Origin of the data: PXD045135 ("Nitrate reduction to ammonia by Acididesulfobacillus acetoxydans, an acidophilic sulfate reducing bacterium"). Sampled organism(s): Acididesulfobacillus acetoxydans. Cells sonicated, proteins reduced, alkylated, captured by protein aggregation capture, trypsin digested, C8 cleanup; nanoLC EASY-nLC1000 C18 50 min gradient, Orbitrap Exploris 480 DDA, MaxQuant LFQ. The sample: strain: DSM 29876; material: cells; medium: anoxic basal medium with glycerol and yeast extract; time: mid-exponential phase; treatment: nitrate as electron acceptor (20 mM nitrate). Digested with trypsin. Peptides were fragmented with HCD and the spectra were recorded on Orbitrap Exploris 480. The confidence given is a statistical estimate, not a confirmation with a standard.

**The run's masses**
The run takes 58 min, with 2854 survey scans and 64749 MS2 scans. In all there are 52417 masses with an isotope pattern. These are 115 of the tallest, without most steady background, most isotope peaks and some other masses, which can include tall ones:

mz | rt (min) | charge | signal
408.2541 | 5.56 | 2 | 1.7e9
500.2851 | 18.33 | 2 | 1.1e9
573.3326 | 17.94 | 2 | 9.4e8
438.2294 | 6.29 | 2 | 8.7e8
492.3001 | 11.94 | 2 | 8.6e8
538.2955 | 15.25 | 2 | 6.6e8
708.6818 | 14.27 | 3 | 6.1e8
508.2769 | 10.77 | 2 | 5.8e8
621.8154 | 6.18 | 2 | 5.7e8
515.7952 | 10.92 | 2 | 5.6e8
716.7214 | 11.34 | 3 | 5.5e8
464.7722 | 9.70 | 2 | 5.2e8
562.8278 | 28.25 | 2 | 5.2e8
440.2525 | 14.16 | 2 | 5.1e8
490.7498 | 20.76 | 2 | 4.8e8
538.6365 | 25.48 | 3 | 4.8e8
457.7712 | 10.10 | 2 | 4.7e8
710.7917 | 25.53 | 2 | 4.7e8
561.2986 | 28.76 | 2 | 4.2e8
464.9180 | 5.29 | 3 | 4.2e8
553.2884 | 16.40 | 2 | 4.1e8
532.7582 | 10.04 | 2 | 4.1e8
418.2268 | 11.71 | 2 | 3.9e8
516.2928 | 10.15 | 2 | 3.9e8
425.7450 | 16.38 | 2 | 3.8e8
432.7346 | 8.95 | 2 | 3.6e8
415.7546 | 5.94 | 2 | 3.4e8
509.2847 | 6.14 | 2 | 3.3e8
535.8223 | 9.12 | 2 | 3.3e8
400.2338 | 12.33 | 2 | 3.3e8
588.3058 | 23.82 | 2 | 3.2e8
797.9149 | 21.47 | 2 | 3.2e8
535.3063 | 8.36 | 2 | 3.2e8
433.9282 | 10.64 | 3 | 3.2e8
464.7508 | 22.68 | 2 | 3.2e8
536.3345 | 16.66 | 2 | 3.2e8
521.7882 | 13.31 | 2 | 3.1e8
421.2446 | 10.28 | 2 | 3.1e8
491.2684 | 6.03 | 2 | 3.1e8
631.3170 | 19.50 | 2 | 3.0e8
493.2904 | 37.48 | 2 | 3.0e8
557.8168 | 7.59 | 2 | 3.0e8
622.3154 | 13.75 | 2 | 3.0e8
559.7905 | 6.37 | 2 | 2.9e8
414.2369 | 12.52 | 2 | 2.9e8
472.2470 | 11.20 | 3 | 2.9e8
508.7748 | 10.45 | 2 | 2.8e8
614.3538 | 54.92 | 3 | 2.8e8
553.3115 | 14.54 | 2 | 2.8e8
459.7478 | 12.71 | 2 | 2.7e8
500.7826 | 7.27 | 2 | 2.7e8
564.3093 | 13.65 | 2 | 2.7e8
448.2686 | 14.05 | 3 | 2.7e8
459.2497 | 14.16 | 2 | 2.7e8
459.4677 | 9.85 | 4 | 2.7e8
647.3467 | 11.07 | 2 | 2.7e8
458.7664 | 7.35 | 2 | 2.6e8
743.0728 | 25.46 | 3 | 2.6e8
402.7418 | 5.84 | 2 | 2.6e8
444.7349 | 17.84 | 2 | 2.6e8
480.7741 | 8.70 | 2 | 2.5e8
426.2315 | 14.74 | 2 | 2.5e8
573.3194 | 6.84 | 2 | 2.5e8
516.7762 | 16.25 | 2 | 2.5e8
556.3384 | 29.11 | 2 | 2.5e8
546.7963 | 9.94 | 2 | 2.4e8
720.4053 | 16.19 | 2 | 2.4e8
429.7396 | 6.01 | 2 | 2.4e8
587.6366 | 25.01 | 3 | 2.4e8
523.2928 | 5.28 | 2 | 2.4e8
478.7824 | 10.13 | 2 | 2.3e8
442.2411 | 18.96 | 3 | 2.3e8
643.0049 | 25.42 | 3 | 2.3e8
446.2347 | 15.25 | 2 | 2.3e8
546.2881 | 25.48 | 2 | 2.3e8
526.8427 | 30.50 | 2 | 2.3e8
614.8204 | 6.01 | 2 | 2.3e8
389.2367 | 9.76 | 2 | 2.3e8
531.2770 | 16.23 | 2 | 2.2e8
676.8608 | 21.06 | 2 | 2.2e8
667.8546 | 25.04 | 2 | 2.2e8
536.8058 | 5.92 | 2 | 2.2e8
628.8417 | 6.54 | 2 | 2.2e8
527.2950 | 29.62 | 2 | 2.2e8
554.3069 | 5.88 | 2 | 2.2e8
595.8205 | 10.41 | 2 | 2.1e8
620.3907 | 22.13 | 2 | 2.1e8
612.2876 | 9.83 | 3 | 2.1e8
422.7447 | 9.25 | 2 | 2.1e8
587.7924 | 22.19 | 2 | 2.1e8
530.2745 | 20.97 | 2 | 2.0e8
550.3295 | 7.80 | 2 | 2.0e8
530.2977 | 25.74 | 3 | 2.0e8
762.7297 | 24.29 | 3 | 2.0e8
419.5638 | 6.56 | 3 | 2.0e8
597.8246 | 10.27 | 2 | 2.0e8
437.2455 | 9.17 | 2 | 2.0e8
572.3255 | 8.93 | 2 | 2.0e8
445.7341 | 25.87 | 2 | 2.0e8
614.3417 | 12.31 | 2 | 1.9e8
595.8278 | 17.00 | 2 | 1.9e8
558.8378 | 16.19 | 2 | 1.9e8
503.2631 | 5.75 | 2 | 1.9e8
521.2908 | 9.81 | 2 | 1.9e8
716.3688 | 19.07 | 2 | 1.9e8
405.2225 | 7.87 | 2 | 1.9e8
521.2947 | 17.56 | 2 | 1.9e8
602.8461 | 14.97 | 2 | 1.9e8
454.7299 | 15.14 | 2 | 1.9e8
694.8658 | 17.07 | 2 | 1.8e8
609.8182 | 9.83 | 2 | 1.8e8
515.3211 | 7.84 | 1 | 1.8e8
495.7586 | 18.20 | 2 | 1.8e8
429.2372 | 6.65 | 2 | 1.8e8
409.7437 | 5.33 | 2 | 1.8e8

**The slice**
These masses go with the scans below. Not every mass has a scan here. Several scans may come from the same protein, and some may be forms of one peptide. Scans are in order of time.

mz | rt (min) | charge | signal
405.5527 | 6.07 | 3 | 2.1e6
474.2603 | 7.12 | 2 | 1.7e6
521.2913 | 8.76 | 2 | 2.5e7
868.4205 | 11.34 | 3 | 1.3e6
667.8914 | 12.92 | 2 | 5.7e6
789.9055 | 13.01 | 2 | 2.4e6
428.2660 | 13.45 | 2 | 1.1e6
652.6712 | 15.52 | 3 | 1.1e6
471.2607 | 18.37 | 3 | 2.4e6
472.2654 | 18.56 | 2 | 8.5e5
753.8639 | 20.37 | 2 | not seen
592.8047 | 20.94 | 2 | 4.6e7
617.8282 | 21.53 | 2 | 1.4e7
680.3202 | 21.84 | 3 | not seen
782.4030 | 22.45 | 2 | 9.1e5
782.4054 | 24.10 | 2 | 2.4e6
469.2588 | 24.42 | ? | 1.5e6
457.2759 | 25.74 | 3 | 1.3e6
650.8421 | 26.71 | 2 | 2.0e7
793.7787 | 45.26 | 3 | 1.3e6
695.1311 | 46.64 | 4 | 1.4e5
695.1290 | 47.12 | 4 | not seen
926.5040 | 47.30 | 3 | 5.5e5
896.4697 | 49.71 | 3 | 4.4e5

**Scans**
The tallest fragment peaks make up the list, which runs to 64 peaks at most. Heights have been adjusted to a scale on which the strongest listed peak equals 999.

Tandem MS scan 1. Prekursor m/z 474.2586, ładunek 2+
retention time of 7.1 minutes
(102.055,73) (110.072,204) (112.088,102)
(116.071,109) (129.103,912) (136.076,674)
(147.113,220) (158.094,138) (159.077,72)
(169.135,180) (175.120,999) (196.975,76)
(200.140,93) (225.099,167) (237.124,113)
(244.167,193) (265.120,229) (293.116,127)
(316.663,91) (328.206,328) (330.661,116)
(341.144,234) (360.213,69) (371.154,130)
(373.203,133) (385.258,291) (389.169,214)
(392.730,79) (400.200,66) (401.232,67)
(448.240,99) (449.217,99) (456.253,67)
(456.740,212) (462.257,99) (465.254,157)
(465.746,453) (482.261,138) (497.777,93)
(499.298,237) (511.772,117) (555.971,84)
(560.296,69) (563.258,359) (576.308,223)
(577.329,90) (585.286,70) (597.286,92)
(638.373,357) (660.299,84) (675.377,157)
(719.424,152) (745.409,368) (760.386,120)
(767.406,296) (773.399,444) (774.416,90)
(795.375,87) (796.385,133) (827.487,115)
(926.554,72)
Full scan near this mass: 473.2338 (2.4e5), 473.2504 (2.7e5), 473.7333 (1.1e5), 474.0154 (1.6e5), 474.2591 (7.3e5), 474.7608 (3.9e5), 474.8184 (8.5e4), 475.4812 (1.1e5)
Interpreted peaks:
- E immonium, 102.055
- R-NH3 immonium, 112.088
- Y immonium, 136.076
- y(1)-NH3, 158.094
- y(1), 175.120
- a(2), 265.120
- b(2), 293.116
- y(5)++, 328.206
- b(5)++, 330.661
- y(3), 385.258
- y(6)++, 392.730
- b(3), 449.217
- parent-H2O++, 465.254
- parent-NH3++, 465.746
- y(4), 499.298
- b(4), 563.258
- y(5)-NH3, 638.373
- b(5), 660.299
- y(6)-NH3, 767.406
- b(6), 773.399
Hits:
* YERNPLR (prob. 0.99)
Protein: Histidine--tRNA ligase (hisS, A0A8S0WYW9)

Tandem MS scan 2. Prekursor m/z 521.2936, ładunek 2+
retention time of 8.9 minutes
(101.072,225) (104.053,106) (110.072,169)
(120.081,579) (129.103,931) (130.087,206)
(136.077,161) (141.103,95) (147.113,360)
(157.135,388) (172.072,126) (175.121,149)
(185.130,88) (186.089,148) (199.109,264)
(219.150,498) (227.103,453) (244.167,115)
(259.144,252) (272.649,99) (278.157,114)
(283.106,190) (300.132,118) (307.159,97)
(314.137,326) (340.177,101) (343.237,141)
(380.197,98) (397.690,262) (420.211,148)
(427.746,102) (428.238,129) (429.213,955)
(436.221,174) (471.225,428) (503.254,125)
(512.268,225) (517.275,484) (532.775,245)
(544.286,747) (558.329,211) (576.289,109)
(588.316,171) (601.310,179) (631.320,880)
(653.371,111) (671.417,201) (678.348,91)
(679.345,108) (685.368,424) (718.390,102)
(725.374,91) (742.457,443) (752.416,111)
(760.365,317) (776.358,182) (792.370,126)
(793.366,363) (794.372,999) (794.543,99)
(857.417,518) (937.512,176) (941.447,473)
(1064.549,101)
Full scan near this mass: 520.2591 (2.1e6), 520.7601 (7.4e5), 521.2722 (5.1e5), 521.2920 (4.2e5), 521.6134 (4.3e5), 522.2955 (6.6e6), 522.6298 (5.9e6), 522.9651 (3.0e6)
Interpreted peaks:
- Q immonium, 101.072
- y(1)-H2O, 129.103
- y(1)-NH3, 130.087
- y(1), 147.113
- b(2), 172.072
- b(3)-NH3, 283.106
- b(3), 300.132
- y(3), 343.237
- y(5), 558.329
- y(6), 671.417
- y(7), 742.457
Hits:
* NGQALNTPVK (prob. 0.90)
Protein: YtkA-like (DEACI_0716, A0A8S0XV77)
Probably co-isolated: MKLHELKPAPGSTR, 3+, precursor 522.29. Ions: y(1) 175.121, y(5) 517.275, y(6) 588.316, y(7) 685.368, b(6) 752.416

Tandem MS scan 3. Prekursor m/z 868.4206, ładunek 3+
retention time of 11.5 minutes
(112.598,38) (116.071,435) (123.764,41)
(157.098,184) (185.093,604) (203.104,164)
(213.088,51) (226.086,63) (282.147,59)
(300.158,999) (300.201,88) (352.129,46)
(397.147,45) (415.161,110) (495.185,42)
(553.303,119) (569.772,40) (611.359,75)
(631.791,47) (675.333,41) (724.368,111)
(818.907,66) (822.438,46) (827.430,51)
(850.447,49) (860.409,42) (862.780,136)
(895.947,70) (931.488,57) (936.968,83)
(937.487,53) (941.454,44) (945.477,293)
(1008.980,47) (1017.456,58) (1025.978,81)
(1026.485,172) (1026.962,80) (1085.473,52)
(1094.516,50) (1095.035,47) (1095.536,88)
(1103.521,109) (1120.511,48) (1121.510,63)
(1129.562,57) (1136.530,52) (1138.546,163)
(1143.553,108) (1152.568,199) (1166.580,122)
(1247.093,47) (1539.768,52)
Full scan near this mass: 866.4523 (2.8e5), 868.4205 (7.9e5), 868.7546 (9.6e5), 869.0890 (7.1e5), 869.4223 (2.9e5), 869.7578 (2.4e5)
Interpreted peaks:
- y(1), 116.071
- int(GV), 157.098
- y(2)-H2O, 185.093
- y(2), 203.104
- b(2)-H2O, 226.086
- y(3)-H2O, 282.147
- y(3), 300.158
- b(4)-H2O, 397.147
- b(4), 415.161
- b(5)-NH3, 495.185
- y(6), 553.303
- b(11)++, 569.772
- y(15)-H2O++, 724.368
- b(20)-NH3++, 1017.456
- b(20)++, 1025.978
- b(20)++ 13C, 1026.485
- b(22)-NH3++, 1094.516
- b(11)-H2O, 1120.511
- b(11)-NH3, 1121.510
- b(23)-H2O++, 1143.553
- b(23)++, 1152.568
Hits:
* ENGNPPKADNTPAGNTDKTQPGVPSP (prob. 0.60)
* anything else (prob. 0.40)
Protein: Glycoside hydrolase/deacetylase, beta/alpha-barrel (DEACI_1891, A0A8S0XWS8), if the peptide is right

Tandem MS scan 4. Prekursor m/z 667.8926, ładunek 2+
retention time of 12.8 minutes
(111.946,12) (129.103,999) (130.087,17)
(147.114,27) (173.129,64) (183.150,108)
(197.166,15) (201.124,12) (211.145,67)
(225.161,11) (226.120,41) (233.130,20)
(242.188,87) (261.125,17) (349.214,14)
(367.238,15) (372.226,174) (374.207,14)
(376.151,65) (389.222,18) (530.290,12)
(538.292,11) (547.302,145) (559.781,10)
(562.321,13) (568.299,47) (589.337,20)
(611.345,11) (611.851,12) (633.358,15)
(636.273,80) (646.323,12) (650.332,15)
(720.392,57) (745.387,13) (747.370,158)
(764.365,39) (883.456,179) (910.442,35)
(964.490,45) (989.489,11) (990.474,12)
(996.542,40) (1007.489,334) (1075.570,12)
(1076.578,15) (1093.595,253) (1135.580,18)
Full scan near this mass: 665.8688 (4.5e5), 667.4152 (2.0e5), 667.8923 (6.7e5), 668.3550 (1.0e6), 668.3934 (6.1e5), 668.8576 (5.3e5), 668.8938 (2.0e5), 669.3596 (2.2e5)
Interpreted peaks:
- y(1)-H2O, 129.103
- y(1)-NH3, 130.087
- y(1), 147.114
- b(2)-NH3, 225.161
- b(2), 242.188
- y(3), 349.214
- int(PIY), 374.207
- y(10)-H2O++, 538.292
- y(10)++, 547.302
- y(5), 562.321
- y(11)++, 611.345
- y(11)++ 13C, 611.851
- y(6), 633.358
- int(PIYSAN), 646.323
- y(7), 720.392
- y(8), 883.456
- y(9), 996.542
- y(10)-NH3, 1076.578
- y(10), 1093.595
Hits:
* LKPIYSANVTTK (prob. 0.99)
Protein: Glycoside hydrolase/deacetylase, beta/alpha-barrel (DEACI_1891, A0A8S0XWS8)
Probably co-isolated: SLKPYPYDPQK, 2+, precursor 668.35. Ions: b(2) 201.124, y(3) 372.226, b(5) 589.337, y(6) 747.370, y(7) 910.442, y(8) 1007.489, y(9) 1135.580

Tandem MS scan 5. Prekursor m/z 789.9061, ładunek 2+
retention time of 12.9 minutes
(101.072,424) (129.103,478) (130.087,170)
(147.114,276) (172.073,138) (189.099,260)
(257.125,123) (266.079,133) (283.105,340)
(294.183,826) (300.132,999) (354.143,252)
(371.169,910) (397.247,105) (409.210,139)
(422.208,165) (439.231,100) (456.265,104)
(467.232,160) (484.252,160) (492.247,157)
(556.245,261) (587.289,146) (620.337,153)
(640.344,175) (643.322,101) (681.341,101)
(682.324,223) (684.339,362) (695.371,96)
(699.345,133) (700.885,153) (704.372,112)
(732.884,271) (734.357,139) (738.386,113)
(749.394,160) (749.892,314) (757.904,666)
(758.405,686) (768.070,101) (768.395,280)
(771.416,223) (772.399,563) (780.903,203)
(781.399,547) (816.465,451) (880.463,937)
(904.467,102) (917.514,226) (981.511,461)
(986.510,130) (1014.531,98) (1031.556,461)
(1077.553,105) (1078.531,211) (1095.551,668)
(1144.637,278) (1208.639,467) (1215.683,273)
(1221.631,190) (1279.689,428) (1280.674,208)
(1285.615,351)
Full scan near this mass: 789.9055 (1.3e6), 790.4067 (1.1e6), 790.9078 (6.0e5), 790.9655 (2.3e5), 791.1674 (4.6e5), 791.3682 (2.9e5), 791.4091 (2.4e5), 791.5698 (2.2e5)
Against scan 2, this peptide measures about 537.23 Da heavier. Shared peaks include that scan's b(2), b(3) and y(1). Moved by the same mass: scan 2's y(3) to 880.463 (y(7) here), y(5) to 1095.551 (y(9) here), y(6) to 1208.639 (y(10) here), y(7) to 1279.689 (y(11) here).
Interpreted peaks:
- Q immonium, 101.072
- y(1)-H2O, 129.103
- y(1)-NH3, 130.087
- y(1), 147.114
- b(2), 172.073
- int(GQA), 257.125
- b(3)-NH3, 283.105
- y(2), 294.183
- b(3), 300.132
- b(4)-NH3, 354.143
- b(4), 371.169
- y(3), 409.210
- b(5)-NH3, 467.232
- b(5), 484.252
- y(4)-CH4SO, 492.247
- y(4), 556.245
- int(PVKM[Oxidation]D), 587.289
- y(11)++, 640.344
- b(12)++, 643.322
- b(7)-H2O, 681.341
- b(7)-NH3, 682.324
- y(5), 684.339
- y(12)-H2O++, 695.371
- b(7), 699.345
- y(13)-CH4SO++, 700.885
- y(12)++, 704.372
- y(13)++, 732.884
- int(PVKM[Oxidation]DF), 734.357
- parent-CH4SO++, 757.904
- parent-CH4SO++ 13C, 758.405
- parent-H2O++, 780.903
- parent-NH3++, 781.399
- y(7)-CH4SO, 816.465
- y(7), 880.463
- y(8)-CH4SO, 917.514
- y(8), 981.511
- y(9)-CH4SO, 1031.556
- y(9)-H2O, 1077.553
- y(9)-NH3, 1078.531
- y(9), 1095.551
- y(10)-CH4SO, 1144.637
- y(10), 1208.639
- y(11)-CH4SO, 1215.683
- b(12)-CH4SO, 1221.631
- y(11), 1279.689
- b(12), 1285.615
Hits:
* NGQALNTPVKM[Oxidation]DFK (prob. 0.99)
Protein: YtkA-like (DEACI_0716, A0A8S0XV77)

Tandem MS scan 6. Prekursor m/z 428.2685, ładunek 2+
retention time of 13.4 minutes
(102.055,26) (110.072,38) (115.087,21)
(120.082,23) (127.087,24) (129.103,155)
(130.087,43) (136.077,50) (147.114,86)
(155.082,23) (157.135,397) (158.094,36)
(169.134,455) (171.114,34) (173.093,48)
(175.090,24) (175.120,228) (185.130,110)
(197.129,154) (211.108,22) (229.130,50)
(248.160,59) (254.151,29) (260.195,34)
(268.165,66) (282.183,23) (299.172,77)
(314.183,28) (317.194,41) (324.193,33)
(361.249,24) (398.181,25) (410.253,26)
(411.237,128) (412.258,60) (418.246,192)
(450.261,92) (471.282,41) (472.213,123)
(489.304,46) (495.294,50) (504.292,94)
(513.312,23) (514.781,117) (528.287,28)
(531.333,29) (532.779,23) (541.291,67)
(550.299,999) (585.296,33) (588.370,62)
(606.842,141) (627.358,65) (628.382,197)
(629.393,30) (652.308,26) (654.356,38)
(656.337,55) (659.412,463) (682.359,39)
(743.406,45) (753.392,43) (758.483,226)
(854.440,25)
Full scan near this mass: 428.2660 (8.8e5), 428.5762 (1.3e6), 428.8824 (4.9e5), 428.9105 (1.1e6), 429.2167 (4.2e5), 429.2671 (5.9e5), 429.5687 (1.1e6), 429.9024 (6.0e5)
Interpreted peaks:
- y(1)-H2O, 129.103
- y(1)-NH3, 130.087
- y(1), 147.114
- a(2), 169.134
- b(2), 197.129
- y(2), 248.160
- b(3), 268.165
- int(AVQ), 299.172
- y(3), 361.249
- int(AVQL), 412.258
- y(4), 489.304
- b(5), 495.294
- y(5), 588.370
- y(6), 659.412
- y(7), 758.483
Hits:
* PVAVQLTK (prob. 0.90)
Protein: short-chain-enoyl-CoA hydratase (DEACI_2589, A0A8S0W3R2)

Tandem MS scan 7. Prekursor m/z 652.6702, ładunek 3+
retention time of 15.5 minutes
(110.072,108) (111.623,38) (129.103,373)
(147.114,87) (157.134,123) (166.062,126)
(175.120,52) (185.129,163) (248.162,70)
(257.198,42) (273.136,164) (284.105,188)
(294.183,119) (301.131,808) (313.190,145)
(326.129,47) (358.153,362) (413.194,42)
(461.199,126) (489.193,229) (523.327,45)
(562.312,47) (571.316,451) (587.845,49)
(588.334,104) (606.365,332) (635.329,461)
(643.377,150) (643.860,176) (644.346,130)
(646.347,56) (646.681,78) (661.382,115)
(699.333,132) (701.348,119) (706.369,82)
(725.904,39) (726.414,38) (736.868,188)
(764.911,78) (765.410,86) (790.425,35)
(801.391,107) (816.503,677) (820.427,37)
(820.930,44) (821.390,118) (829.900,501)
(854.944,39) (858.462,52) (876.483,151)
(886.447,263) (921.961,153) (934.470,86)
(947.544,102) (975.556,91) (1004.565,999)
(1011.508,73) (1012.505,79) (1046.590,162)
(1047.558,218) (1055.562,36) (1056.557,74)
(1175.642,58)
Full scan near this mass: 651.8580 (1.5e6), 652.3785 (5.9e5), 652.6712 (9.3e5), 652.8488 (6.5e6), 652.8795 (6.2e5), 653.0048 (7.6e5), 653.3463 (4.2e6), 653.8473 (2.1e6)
Interpreted peaks:
- a(2), 157.134
- y(1), 175.120
- b(2), 185.129
- y(13)++, 701.348
- y(14)++, 736.868
- y(15)++, 801.391
- y(16)-NH3++, 821.390
- y(16)++, 829.900
- y(17)++, 886.447
- y(18)++, 921.961
Hits:
* IALGEANNTVEGAAANRER (prob. 0.90)
Protein: N-acetylmuramic acid 6-phosphate etherase (murQ, A0A8S0W459)
Probably co-isolated: YHGMPLPSKFK, 2+, precursor 652.85. Ions: y(1) 147.114, y(2) 294.183, b(2) 301.131, b(3) 358.153, b(4) 489.193, y(5) 606.365, b(6) 699.333, y(7) 816.503, y(8) 947.544, y(9) 1004.565, b(9) 1011.508

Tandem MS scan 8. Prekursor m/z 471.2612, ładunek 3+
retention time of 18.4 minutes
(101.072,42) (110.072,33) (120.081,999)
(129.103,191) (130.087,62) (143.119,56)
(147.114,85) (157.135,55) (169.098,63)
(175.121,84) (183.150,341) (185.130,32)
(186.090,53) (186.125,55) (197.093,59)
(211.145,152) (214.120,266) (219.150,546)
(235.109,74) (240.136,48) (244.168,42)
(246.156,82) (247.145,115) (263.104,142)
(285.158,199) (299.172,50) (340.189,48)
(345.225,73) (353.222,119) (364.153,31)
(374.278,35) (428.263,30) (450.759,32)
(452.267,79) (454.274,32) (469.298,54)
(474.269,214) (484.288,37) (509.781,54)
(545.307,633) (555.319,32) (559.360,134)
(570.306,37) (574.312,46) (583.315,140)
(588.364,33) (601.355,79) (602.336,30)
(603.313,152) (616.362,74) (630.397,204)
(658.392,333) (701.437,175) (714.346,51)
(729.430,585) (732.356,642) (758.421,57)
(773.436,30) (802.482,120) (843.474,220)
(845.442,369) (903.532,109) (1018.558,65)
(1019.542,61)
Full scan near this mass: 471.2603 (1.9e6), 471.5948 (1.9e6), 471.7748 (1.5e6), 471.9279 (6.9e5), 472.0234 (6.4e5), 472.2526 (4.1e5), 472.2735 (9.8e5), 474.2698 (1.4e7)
Interpreted peaks:
- Q immonium, 101.072
- F immonium, 120.081
- y(1)-H2O, 129.103
- y(1)-NH3, 130.087
- y(1), 147.114
- a(2), 219.150
- b(2), 247.145
- y(10)+++, 340.189
- int(FDT), 364.153
- y(3), 374.278
- y(9)++, 452.267
- y(10)++, 509.781
- y(5), 559.360
- y(11)-H2O++, 574.312
- y(11)++, 583.315
- y(6), 630.397
- y(7), 701.437
- y(8), 802.482
- y(9), 903.532
- y(10), 1018.558
Hits:
* FVFDTTAAGQKVK (prob. 0.99)
Protein: YtkA-like (DEACI_0716, A0A8S0XV77)

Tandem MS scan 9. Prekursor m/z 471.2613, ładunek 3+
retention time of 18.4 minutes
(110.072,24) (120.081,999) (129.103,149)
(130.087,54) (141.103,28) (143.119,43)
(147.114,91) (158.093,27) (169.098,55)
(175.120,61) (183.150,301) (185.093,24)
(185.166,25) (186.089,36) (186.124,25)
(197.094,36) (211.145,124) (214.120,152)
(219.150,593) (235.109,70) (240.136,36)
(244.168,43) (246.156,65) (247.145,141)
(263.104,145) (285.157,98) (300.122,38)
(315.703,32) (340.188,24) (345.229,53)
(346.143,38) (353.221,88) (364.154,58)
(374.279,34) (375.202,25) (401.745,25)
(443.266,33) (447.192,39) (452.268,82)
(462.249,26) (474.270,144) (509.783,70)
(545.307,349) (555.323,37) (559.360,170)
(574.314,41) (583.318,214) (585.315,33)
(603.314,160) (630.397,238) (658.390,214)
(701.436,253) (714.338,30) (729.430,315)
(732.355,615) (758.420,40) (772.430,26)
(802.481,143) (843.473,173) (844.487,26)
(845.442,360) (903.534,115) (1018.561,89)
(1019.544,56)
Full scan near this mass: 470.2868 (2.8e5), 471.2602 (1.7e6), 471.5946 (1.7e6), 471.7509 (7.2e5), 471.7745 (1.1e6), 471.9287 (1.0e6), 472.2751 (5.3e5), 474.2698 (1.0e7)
Same precursor as scan 8 and at about the same time. Shared peaks include that scan's y(7), y(8), y(9), y(9)++, y(10), y(10)++, y(10)+++ and y(11)++.
Interpreted peaks:
- F immonium, 120.081
- y(1)-H2O, 129.103
- y(1)-NH3, 130.087
- y(1), 147.114
- int(GQ-CO), 158.093
- int(GQ), 186.089
- a(2), 219.150
- int(FD-CO), 235.109
- b(2), 247.145
- int(FD), 263.104
- y(6)++, 315.703
- y(10)+++, 340.188
- int(FDT-H2O), 346.143
- int(FDT), 364.154
- y(3), 374.279
- y(8)++, 401.745
- y(9)-H2O++, 443.266
- y(9)++, 452.268
- y(10)++, 509.783
- y(5), 559.360
- y(11)-H2O++, 574.314
- y(11)++, 583.318
- y(6), 630.397
- y(7), 701.436
- y(8), 802.481
- y(9), 903.534
- y(10), 1018.561
Hits:
* FVFDTTAAGQKVK (prob. 0.99)
Protein: YtkA-like (DEACI_0716, A0A8S0XV77)

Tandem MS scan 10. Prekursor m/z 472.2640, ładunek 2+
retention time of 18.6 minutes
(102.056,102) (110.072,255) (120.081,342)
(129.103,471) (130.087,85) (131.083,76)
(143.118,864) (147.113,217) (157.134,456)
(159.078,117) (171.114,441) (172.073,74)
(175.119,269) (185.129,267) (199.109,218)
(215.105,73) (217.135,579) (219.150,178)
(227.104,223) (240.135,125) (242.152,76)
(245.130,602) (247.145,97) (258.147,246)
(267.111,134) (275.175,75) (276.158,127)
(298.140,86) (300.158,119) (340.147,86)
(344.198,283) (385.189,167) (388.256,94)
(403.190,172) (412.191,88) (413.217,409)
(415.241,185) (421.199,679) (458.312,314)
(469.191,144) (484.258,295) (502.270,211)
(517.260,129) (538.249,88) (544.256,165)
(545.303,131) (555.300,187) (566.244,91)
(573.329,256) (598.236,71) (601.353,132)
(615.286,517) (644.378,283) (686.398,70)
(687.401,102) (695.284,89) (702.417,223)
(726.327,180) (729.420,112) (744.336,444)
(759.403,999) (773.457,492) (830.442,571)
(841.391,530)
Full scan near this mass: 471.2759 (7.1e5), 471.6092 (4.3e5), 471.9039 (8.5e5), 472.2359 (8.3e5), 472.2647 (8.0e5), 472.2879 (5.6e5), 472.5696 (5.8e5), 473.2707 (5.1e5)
Interpreted peaks:
- a(2), 157.134
- y(1), 175.119
- b(2), 185.129
- b(3), 300.158
- y(4), 458.312
- y(6), 644.378
- y(7), 759.403
- y(8), 830.442
Hits:
* LADADGILR (prob. 0.90)
Protein: N-acetylmuramic acid 6-phosphate etherase (murQ, A0A8S0W459)

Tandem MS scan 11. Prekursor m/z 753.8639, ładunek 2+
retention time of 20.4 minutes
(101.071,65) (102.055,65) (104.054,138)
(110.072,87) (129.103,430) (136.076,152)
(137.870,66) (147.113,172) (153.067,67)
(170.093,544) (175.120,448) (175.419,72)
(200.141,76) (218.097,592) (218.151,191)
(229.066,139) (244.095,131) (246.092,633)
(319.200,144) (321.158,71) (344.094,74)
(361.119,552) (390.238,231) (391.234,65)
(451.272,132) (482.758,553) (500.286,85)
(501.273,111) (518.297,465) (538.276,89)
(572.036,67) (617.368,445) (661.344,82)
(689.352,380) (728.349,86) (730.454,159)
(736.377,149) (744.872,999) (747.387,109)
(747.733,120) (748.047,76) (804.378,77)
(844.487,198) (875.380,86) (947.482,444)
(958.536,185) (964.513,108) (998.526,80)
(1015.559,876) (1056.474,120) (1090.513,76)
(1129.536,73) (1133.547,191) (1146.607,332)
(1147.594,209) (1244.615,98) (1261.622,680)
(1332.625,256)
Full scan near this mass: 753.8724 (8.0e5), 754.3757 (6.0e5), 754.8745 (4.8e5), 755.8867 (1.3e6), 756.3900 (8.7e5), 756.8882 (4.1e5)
Interpreted peaks:
- Q immonium, 101.071
- M immonium, 104.054
- y(1)-H2O, 129.103
- y(1), 147.113
- y(2)-H2O, 200.141
- a(2), 218.097
- y(2), 218.151
- b(2)-NH3, 229.066
- b(2), 246.092
- y(3), 319.200
- b(3)-NH3, 344.094
- b(3), 361.119
- y(4), 390.238
- y(5)-H2O, 500.286
- y(5)-NH3, 501.273
- y(5), 518.297
- y(6), 617.368
- y(7), 730.454
- y(8), 844.487
- y(9), 958.536
- y(10)-NH3, 998.526
- y(10), 1015.559
- y(11), 1146.607
- y(12)-NH3, 1244.615
- y(12), 1261.622
Hits:
* NMDMGNNLVQATAK (prob. 0.99)
Protein: YtkA-like (DEACI_0716, A0A8S0XV77)

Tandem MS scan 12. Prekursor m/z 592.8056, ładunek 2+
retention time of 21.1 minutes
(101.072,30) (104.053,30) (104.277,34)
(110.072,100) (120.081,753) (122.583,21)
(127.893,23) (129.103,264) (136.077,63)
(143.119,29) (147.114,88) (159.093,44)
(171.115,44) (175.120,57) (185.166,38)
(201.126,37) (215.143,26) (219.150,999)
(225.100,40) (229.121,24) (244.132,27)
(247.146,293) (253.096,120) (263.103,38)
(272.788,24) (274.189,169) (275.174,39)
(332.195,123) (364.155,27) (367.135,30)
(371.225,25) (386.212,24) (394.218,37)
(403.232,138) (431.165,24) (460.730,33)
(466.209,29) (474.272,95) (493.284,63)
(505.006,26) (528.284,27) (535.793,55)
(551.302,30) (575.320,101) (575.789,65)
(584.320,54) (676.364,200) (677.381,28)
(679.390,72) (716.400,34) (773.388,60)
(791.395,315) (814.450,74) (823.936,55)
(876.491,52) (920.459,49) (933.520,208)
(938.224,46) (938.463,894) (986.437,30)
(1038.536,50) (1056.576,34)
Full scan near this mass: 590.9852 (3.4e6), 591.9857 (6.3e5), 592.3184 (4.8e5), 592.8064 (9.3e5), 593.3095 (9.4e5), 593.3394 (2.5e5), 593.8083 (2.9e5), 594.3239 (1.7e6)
Compared with scan 8, the neutral mass is about 227.17 Da lighter. The peaks in common include that scan's b(2) and y(1). Shifted by that mass: that scan's y(5) to 332.195 (y(3) here), y(6) to 403.232 (y(4) here), y(7) to 474.272 (y(5) here), y(8) to 575.320 (y(6) here), y(9) to 676.364 (y(7) here).
Interpreted peaks:
- Q immonium, 101.072
- F immonium, 120.081
- y(1)-H2O, 129.103
- y(1), 147.114
- a(2), 219.150
- int(TAA), 244.132
- b(2), 247.146
- int(FD), 263.103
- y(2), 275.174
- y(3), 332.195
- int(FDT), 364.155
- b(3), 394.218
- y(4), 403.232
- y(9)-H2O++, 460.730
- y(5), 474.272
- y(6), 575.320
- y(7), 676.364
- y(8)-H2O, 773.388
- y(8), 791.395
- y(9)-H2O, 920.459
- y(9), 938.463
Hits:
* FVFDTTAAGQK (prob. 0.99)
Protein: YtkA-like (DEACI_0716, A0A8S0XV77)

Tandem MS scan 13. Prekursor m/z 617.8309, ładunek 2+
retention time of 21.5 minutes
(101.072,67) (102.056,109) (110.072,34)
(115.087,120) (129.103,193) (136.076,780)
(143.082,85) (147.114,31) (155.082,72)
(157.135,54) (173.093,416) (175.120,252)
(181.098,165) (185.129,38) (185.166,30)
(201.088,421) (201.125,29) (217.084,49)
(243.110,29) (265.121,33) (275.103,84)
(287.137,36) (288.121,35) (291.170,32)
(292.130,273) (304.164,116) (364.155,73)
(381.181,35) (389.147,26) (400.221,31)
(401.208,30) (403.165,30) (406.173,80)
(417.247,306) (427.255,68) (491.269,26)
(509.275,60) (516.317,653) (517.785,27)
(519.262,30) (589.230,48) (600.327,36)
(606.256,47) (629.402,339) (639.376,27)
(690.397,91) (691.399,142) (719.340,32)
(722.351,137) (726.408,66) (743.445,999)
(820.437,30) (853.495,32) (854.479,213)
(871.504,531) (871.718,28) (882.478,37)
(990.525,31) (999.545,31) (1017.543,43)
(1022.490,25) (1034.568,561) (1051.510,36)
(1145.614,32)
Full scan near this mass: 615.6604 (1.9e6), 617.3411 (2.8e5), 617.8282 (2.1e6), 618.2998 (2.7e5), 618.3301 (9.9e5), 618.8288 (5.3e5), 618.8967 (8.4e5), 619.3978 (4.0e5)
Interpreted peaks:
- Q immonium, 101.072
- E immonium, 102.056
- Y immonium, 136.076
- a(2), 173.093
- y(1), 175.120
- b(2), 201.088
- int(QN), 243.110
- y(2)-NH3, 287.137
- int(YQ), 292.130
- y(2), 304.164
- b(3), 364.155
- y(3)-NH3, 400.221
- int(YQN), 406.173
- y(3), 417.247
- y(7)-H2O++, 427.255
- y(8)-NH3++, 509.275
- y(4), 516.317
- y(8)++, 517.785
- int(YQNI), 519.262
- b(5)-NH3, 589.230
- b(5), 606.256
- y(5), 629.402
- b(6), 719.340
- y(6), 743.445
- y(7)-H2O, 853.495
- y(7)-NH3, 854.479
- y(7), 871.504
- y(8)-NH3, 1017.543
- y(8), 1034.568
Hits:
* AEYQNIVLER (prob. 0.99)
Protein: short-chain-enoyl-CoA hydratase (DEACI_2589, A0A8S0W3R2)

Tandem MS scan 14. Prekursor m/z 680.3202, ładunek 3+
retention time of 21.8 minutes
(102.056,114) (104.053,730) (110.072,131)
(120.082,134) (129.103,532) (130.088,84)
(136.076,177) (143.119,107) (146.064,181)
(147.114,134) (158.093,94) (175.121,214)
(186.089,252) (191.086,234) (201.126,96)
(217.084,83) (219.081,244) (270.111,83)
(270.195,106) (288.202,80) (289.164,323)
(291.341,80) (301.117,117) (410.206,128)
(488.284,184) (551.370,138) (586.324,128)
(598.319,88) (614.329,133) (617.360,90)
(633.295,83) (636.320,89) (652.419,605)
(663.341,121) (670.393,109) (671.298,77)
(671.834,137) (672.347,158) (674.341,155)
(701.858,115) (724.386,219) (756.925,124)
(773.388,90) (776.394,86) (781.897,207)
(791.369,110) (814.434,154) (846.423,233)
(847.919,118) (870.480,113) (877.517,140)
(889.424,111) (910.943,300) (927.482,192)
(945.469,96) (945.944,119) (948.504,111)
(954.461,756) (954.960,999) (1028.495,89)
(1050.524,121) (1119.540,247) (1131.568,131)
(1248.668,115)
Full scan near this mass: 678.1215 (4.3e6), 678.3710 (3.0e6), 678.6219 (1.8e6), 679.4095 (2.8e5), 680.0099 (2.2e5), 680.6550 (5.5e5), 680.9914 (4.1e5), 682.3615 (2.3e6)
Interpreted peaks: none made
Hits: no reliable match

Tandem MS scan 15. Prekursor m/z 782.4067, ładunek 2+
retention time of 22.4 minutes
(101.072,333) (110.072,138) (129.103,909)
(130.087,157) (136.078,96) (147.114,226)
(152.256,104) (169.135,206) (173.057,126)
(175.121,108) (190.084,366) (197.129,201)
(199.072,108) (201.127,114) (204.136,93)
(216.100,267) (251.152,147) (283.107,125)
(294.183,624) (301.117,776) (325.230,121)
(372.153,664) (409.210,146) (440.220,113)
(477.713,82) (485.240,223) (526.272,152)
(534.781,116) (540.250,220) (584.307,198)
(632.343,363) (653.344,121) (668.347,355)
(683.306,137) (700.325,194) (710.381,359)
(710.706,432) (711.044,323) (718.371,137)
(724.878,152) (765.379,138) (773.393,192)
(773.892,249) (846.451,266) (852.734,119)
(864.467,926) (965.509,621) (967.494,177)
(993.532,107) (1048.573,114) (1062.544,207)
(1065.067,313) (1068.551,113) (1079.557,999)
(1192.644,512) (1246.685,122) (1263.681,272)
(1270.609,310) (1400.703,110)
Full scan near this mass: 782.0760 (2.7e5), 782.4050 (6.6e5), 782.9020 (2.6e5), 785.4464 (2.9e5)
Compared with scan 5, this peptide measures about 15.00 Da lighter. Recurring here: that scan's y(1), y(2) and y(3). Moved by the same mass: scan 5's b(12) to 1270.609.
Interpreted peaks:
- Q immonium, 101.072
- y(1)-H2O, 129.103
- y(1)-NH3, 130.087
- y(1), 147.114
- int(PV-CO), 169.135
- b(2), 173.057
- int(PV), 197.129
- int(NT), 216.100
- b(3)-H2O, 283.107
- y(2), 294.183
- b(3), 301.117
- b(4), 372.153
- y(3), 409.210
- b(5), 485.240
- y(4), 540.250
- y(11)++, 632.343
- y(5), 668.347
- b(7)-NH3, 683.306
- b(7), 700.325
- y(13)++, 724.878
- parent-H2O++, 773.393
- parent-NH3++, 773.892
- y(7)-H2O, 846.451
- y(7), 864.467
- y(8), 965.509
- y(9)-NH3, 1062.544
- y(9), 1079.557
- y(10), 1192.644
- y(11), 1263.681
- b(12), 1270.609
Hits:
* N[Deamidated]GQALNTPVKMDFK (prob. 0.90)
Protein: YtkA-like (DEACI_0716, A0A8S0XV77)

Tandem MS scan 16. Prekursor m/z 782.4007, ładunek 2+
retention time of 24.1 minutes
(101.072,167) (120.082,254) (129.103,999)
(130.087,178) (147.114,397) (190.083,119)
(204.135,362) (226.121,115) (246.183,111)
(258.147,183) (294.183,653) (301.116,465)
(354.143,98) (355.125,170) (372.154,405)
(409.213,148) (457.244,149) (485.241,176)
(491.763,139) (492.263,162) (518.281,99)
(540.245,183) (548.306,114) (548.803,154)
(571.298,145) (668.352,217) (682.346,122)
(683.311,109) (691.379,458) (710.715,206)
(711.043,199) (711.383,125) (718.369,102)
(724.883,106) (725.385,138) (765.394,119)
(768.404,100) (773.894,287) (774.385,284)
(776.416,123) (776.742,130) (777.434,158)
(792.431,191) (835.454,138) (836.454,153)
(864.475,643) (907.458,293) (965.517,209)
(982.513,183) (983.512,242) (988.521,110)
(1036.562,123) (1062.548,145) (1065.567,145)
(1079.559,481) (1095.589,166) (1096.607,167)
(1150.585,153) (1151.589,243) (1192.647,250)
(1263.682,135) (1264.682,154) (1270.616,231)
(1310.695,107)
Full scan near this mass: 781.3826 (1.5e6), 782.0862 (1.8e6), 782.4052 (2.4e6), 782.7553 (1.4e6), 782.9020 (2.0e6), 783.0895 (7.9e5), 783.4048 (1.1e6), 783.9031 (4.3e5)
The same precursor as scan 15, but 2 min later. Shared peaks include that scan's y(4), y(5), y(7), y(8), y(9), y(10), y(11) and y(13)++.
Interpreted peaks:
- Q immonium, 101.072
- F immonium, 120.082
- y(1)-H2O, 129.103
- y(1)-NH3, 130.087
- y(1), 147.114
- y(2), 294.183
- b(3), 301.116
- b(4)-H2O, 354.143
- b(4)-NH3, 355.125
- b(4), 372.154
- y(3), 409.213
- a(5), 457.244
- b(5), 485.241
- y(4), 540.245
- int(PVKMD), 571.298
- y(5), 668.352
- b(7)-NH3, 683.311
- int(PVKMDF), 718.369
- y(13)++, 724.883
- y(13)++ 13C, 725.385
- parent-NH3++, 773.894
- y(7), 864.475
- y(8), 965.517
- y(9)-NH3, 1062.548
- y(9), 1079.559
- y(10), 1192.647
- y(11), 1263.682
- y(11) 13C, 1264.682
- b(12), 1270.616
Hits:
* N[Deamidated]GQALNTPVKMDFK (prob. 0.95)
Protein: YtkA-like (DEACI_0716, A0A8S0XV77)

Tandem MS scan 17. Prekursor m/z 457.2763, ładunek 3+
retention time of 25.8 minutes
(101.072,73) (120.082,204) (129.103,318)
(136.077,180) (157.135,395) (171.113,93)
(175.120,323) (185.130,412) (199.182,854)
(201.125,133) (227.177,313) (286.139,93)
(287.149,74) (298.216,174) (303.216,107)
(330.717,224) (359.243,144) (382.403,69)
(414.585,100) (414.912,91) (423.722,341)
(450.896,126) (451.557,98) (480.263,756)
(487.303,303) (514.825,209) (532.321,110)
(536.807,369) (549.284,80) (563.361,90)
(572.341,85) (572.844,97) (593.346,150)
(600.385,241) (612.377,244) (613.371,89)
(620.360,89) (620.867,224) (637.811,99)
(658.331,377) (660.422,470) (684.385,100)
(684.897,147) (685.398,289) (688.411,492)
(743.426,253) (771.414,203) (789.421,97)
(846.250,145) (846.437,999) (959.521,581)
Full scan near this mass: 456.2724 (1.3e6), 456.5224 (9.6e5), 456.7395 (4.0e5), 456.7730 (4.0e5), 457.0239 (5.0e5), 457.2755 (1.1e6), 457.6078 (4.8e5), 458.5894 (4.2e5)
Interpreted peaks:
- a(2), 157.135
- int(LG), 171.113
- y(1), 175.120
- b(2), 185.130
- int(LI-CO), 199.182
- int(LI), 227.177
- b(3), 298.216
- y(2), 303.216
- y(7)++, 423.722
- y(8)++, 480.263
- y(9)++, 536.807
- y(10)++, 593.346
- y(11)-NH3++, 620.360
- y(6), 789.421
- y(7), 846.437
- y(8), 959.521
Hits:
* LALILGDEELKR (prob. 0.99)
Protein: Histidine--tRNA ligase (hisS, A0A8S0WYW9)

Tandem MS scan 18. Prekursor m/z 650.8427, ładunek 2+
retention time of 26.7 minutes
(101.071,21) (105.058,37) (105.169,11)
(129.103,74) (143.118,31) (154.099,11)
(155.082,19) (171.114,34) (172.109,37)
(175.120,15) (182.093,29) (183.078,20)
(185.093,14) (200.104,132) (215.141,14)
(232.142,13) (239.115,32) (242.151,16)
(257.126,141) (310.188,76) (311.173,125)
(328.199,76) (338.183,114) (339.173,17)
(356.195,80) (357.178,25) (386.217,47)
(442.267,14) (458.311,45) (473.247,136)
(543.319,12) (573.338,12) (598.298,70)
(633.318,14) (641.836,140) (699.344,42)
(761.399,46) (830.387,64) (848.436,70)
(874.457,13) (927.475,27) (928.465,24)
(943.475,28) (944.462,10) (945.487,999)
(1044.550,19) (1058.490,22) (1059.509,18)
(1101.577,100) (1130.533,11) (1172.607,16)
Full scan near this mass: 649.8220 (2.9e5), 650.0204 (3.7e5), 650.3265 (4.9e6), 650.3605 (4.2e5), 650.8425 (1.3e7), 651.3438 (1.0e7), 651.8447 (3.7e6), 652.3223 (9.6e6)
Interpreted peaks:
- a(1), 101.071
- a(2), 172.109
- y(1), 175.120
- b(2)-H2O, 182.093
- b(2)-NH3, 183.078
- int(PS), 185.093
- b(2), 200.104
- y(2), 232.142
- b(3)-H2O, 239.115
- b(3), 257.126
- y(3)-NH3, 328.199
- b(4)-H2O, 338.183
- b(4), 356.195
- y(4), 458.311
- y(9)++, 473.247
- y(5), 573.338
- parent-H2O++, 641.836
- y(7), 761.399
- y(8), 848.436
- y(9)-H2O, 927.475
- y(9)-NH3, 928.465
- y(9), 945.487
- y(10), 1044.550
- y(11), 1101.577
- y(12), 1172.607
Hits:
* QAGVPSGMDLLGR (prob. 0.99)
Protein: Histidine--tRNA ligase (hisS, A0A8S0WYW9)
Probably co-isolated: GLADLMTPDGPGR, 2+, precursor 650.33. Ions: b(2) 171.114, b(3) 242.151, b(4) 357.178, y(4) 386.217, y(6) 598.298, y(7) 699.344, y(8) 830.387, y(9) 943.475

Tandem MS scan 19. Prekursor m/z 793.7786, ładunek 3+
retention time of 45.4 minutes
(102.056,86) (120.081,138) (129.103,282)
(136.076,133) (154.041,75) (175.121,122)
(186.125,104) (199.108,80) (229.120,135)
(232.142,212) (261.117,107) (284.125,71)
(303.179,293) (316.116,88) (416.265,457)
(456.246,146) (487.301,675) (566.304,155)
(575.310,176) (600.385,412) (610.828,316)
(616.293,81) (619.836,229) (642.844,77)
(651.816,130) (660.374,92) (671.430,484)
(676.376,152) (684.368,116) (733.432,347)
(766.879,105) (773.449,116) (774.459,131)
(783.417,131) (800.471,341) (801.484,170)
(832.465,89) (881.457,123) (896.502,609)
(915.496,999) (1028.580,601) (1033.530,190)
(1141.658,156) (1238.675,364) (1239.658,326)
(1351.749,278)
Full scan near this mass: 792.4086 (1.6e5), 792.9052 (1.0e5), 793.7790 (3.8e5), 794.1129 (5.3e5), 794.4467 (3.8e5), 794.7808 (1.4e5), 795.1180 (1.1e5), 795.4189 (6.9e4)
Interpreted peaks:
- E immonium, 102.056
- Y immonium, 136.076
- y(1), 175.121
- int(LD), 229.120
- y(2), 232.142
- y(3), 303.179
- int(DEA), 316.116
- y(4), 416.265
- int(PSSAL), 456.246
- y(5), 487.301
- b(11)-H2O++, 575.310
- y(6), 600.385
- b(12)-H2O++, 610.828
- b(12)++, 619.836
- y(7), 671.430
- b(13)++, 676.376
- b(7), 733.432
- y(8), 800.471
- b(17)-H2O++, 881.457
- b(8), 896.502
- y(9), 915.496
- y(10), 1028.580
- y(11), 1141.658
- b(12), 1238.675
- b(13), 1351.749
Hits:
* IGLVNHVYPSSALLDEALALAGR (prob. 0.99)
Protein: short-chain-enoyl-CoA hydratase (DEACI_2589, A0A8S0W3R2)

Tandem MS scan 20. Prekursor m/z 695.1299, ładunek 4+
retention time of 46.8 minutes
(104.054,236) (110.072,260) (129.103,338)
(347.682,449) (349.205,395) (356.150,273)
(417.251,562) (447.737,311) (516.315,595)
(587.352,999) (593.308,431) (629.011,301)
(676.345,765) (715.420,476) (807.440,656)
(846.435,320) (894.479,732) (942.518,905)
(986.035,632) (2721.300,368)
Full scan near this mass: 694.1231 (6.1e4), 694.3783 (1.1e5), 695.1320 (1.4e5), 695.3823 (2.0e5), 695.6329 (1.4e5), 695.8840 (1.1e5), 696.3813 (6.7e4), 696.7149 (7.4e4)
Interpreted peaks:
- H immonium, 110.072
- b(6)++, 347.682
- y(6)-H2O++, 349.205
- int(PEE), 356.150
- y(3), 417.251
- b(8)++, 447.737
- y(4), 516.315
- y(5), 587.352
- b(5), 593.308
- b(6)-H2O, 676.345
- y(6), 715.420
- b(7), 807.440
- b(8), 894.479
- y(17)++, 942.518
- y(18)++, 986.035
Hits:
* HIDLNTLSPEEIAKEITSAQAVLER (prob. 0.90)
Protein: Glycoside hydrolase/deacetylase, beta/alpha-barrel (DEACI_1891, A0A8S0XWS8)

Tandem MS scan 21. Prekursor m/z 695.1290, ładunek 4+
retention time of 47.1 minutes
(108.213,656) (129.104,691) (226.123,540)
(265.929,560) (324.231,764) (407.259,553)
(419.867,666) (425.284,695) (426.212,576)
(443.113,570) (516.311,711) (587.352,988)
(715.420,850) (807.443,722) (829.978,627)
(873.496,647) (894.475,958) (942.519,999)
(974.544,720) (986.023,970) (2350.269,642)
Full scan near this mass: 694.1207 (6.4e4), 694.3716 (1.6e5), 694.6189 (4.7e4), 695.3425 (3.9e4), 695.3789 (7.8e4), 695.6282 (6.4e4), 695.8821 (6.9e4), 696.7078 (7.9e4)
Same precursor as scan 20 and at about the same time. Shared peaks include that scan's b(7), b(8), y(4), y(5), y(6), y(17)++ and y(18)++.
Interpreted peaks:
- y(4), 516.311
- y(5), 587.352
- y(6), 715.420
- b(7), 807.443
- y(8), 873.496
- b(8), 894.475
- y(17)++, 942.519
- y(9), 974.544
- y(18)++, 986.023
Hits:
* HIDLNTLSPEEIAKEITSAQAVLER (prob. 0.90)
Protein: Glycoside hydrolase/deacetylase, beta/alpha-barrel (DEACI_1891, A0A8S0XWS8)

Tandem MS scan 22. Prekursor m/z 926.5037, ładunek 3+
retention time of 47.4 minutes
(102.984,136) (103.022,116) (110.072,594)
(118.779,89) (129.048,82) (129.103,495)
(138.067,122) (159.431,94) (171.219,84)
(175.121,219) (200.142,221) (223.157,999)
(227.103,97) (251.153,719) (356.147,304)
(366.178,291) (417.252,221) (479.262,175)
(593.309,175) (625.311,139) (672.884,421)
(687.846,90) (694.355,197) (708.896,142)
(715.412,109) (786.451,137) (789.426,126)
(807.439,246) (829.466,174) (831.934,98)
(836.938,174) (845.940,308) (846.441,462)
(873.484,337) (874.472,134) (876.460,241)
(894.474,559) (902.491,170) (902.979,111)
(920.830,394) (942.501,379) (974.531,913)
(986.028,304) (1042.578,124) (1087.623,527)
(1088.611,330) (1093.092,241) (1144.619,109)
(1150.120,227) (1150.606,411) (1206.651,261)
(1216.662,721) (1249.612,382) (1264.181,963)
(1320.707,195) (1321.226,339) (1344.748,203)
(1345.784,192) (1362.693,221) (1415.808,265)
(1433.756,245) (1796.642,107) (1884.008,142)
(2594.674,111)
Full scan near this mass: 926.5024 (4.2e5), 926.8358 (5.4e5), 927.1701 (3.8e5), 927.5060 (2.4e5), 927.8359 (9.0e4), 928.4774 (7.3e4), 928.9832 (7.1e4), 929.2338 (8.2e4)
Same neutral mass as scan 20, at another charge. Shared peaks include scan 20's b(5), b(7), b(8), y(3), y(6), y(17)++ and y(18)++.
Interpreted peaks:
- H immonium, 110.072
- y(1), 175.121
- int(AK), 200.142
- a(2), 223.157
- int(PE), 227.103
- b(2), 251.153
- int(PEE), 356.147
- b(3), 366.178
- y(3), 417.252
- b(4), 479.262
- b(5), 593.309
- b(11)++, 625.311
- y(12)++, 672.884
- b(6), 694.355
- y(6), 715.412
- y(7), 786.451
- b(7)-H2O, 789.426
- b(7), 807.439
- y(15)++, 829.466
- b(15)-H2O++, 836.938
- b(15)++, 845.940
- b(15)++ 13C, 846.441
- y(8), 873.484
- b(8)-H2O, 876.460
- b(8), 894.474
- b(16)++, 902.491
- parent-NH3+++, 920.830
- y(17)++, 942.501
- y(9), 974.531
- y(18)++, 986.028
- y(19)++, 1042.578
- y(10), 1087.623
- y(20)++, 1093.092
- y(21)++, 1150.120
- y(22)++, 1206.651
- y(11), 1216.662
- b(11), 1249.612
- y(23)++, 1264.181
- y(24)++, 1320.707
- y(12), 1344.748
- b(12), 1362.693
- y(13), 1415.808
- b(13), 1433.756
- y(17), 1884.008
Hits:
* HIDLNTLSPEEIAKEITSAQAVLER (prob. 0.99)
Protein: Glycoside hydrolase/deacetylase, beta/alpha-barrel (DEACI_1891, A0A8S0XWS8)

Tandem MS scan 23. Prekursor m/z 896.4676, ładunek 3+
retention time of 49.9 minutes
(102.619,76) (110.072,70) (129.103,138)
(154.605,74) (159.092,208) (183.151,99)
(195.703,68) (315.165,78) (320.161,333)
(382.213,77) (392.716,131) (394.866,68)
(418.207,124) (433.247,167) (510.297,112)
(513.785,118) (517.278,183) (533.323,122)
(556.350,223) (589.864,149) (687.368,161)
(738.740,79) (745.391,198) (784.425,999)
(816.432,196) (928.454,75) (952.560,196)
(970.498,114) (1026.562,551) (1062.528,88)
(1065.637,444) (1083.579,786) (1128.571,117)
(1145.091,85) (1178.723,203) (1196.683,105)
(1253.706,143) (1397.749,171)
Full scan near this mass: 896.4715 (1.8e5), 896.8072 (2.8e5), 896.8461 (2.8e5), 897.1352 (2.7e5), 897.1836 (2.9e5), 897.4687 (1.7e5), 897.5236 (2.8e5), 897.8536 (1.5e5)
Interpreted peaks:
- y(1)-H2O, 129.103
- W immonium, 159.092
- int(SNL), 315.165
- b(3), 320.161
- int(PVGQ), 382.213
- y(7)++, 392.716
- b(4), 433.247
- y(6), 687.368
- y(7), 784.425
- b(9)-NH3, 928.454
- y(8), 970.498
- y(10), 1128.571
Hits:
* GYVLMPVGQLLSEATGTWPPESNLK (prob. 0.90)
Protein: Glycoside hydrolase/deacetylase, beta/alpha-barrel (DEACI_1891, A0A8S0XWS8)
Probably co-isolated: KISQVPELGIILGSGLGPLAEVVENR, 3+, precursor 896.85. Ions: y(3) 418.207, y(4) 517.278, b(5) 556.350, y(9) 1026.562, b(10) 1065.637, y(10) 1083.579, b(11) 1178.723, y(14) 1397.749

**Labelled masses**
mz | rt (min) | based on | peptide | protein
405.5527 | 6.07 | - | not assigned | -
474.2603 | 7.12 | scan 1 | YERNPLR | hisS
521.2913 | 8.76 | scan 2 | NGQALNTPVK | YtkA-like (A0A8S0XV77)
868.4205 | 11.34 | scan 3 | ENGNPPKADNTPAGNTDKTQPGVPSP (uncertain) | Glycoside hydrolase/deacetylase, beta/alpha-barrel (A0A8S0XWS8), if the peptide is right
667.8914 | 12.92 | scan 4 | LKPIYSANVTTK | Glycoside hydrolase/deacetylase, beta/alpha-barrel (A0A8S0XWS8)
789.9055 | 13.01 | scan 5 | NGQALNTPVKM[Oxidation]DFK | YtkA-like (A0A8S0XV77)
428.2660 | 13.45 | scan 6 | PVAVQLTK | short-chain-enoyl-CoA hydratase (A0A8S0W3R2)
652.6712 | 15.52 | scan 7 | IALGEANNTVEGAAANRER | murQ
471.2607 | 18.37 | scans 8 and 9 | FVFDTTAAGQKVK | YtkA-like (A0A8S0XV77)
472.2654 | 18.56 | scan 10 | LADADGILR | murQ
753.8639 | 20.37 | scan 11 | NMDMGNNLVQATAK | YtkA-like (A0A8S0XV77)
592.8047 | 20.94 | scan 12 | FVFDTTAAGQK | YtkA-like (A0A8S0XV77)
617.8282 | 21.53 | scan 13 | AEYQNIVLER | short-chain-enoyl-CoA hydratase (A0A8S0W3R2)
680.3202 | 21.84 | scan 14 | not assigned | -
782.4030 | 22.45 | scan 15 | N[Deamidated]GQALNTPVKMDFK | YtkA-like (A0A8S0XV77)
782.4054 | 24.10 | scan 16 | N[Deamidated]GQALNTPVKMDFK | YtkA-like (A0A8S0XV77)
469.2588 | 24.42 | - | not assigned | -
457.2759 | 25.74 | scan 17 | LALILGDEELKR | hisS
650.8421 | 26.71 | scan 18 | QAGVPSGMDLLGR | hisS
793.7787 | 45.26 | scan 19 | IGLVNHVYPSSALLDEALALAGR | short-chain-enoyl-CoA hydratase (A0A8S0W3R2)
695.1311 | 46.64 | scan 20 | HIDLNTLSPEEIAKEITSAQAVLER | Glycoside hydrolase/deacetylase, beta/alpha-barrel (A0A8S0XWS8)
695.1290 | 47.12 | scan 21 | HIDLNTLSPEEIAKEITSAQAVLER | Glycoside hydrolase/deacetylase, beta/alpha-barrel (A0A8S0XWS8)
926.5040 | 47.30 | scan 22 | HIDLNTLSPEEIAKEITSAQAVLER | Glycoside hydrolase/deacetylase, beta/alpha-barrel (A0A8S0XWS8)
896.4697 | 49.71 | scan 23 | GYVLMPVGQLLSEATGTWPPESNLK | Glycoside hydrolase/deacetylase, beta/alpha-barrel (A0A8S0XWS8)

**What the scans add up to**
- Scans 1, 17 and 18: 3 peptides of Histidine--tRNA ligase (hisS, A0A8S0WYW9). These scans cover residues 198-204, 351-363 and 379-390 of its 425 residues.
- Scans 2, 5, 8, 9, 11, 12, 15 and 16: 5 peptides of YtkA-like (DEACI_0716, A0A8S0XV77). These scans cover residues 79-92, 95-108 and 136-148 of its 152 residues.
- Scans 4, 20, 21, 22 and 23: 3 peptides of Glycoside hydrolase/deacetylase, beta/alpha-barrel (DEACI_1891, A0A8S0XWS8). These scans cover residues 39-50, 112-136 and 231-255 of its 281 residues. Scan 3 may belong here too.
- Scans 6, 13 and 19: 3 peptides of short-chain-enoyl-CoA hydratase (DEACI_2589, A0A8S0W3R2). These scans cover residues 2-11, 177-199 and 205-212 of its 261 residues.
- Scans 7 and 10: 2 peptides of N-acetylmuramic acid 6-phosphate etherase (murQ, A0A8S0W459). These scans cover residues 285-312 of its 314 residues.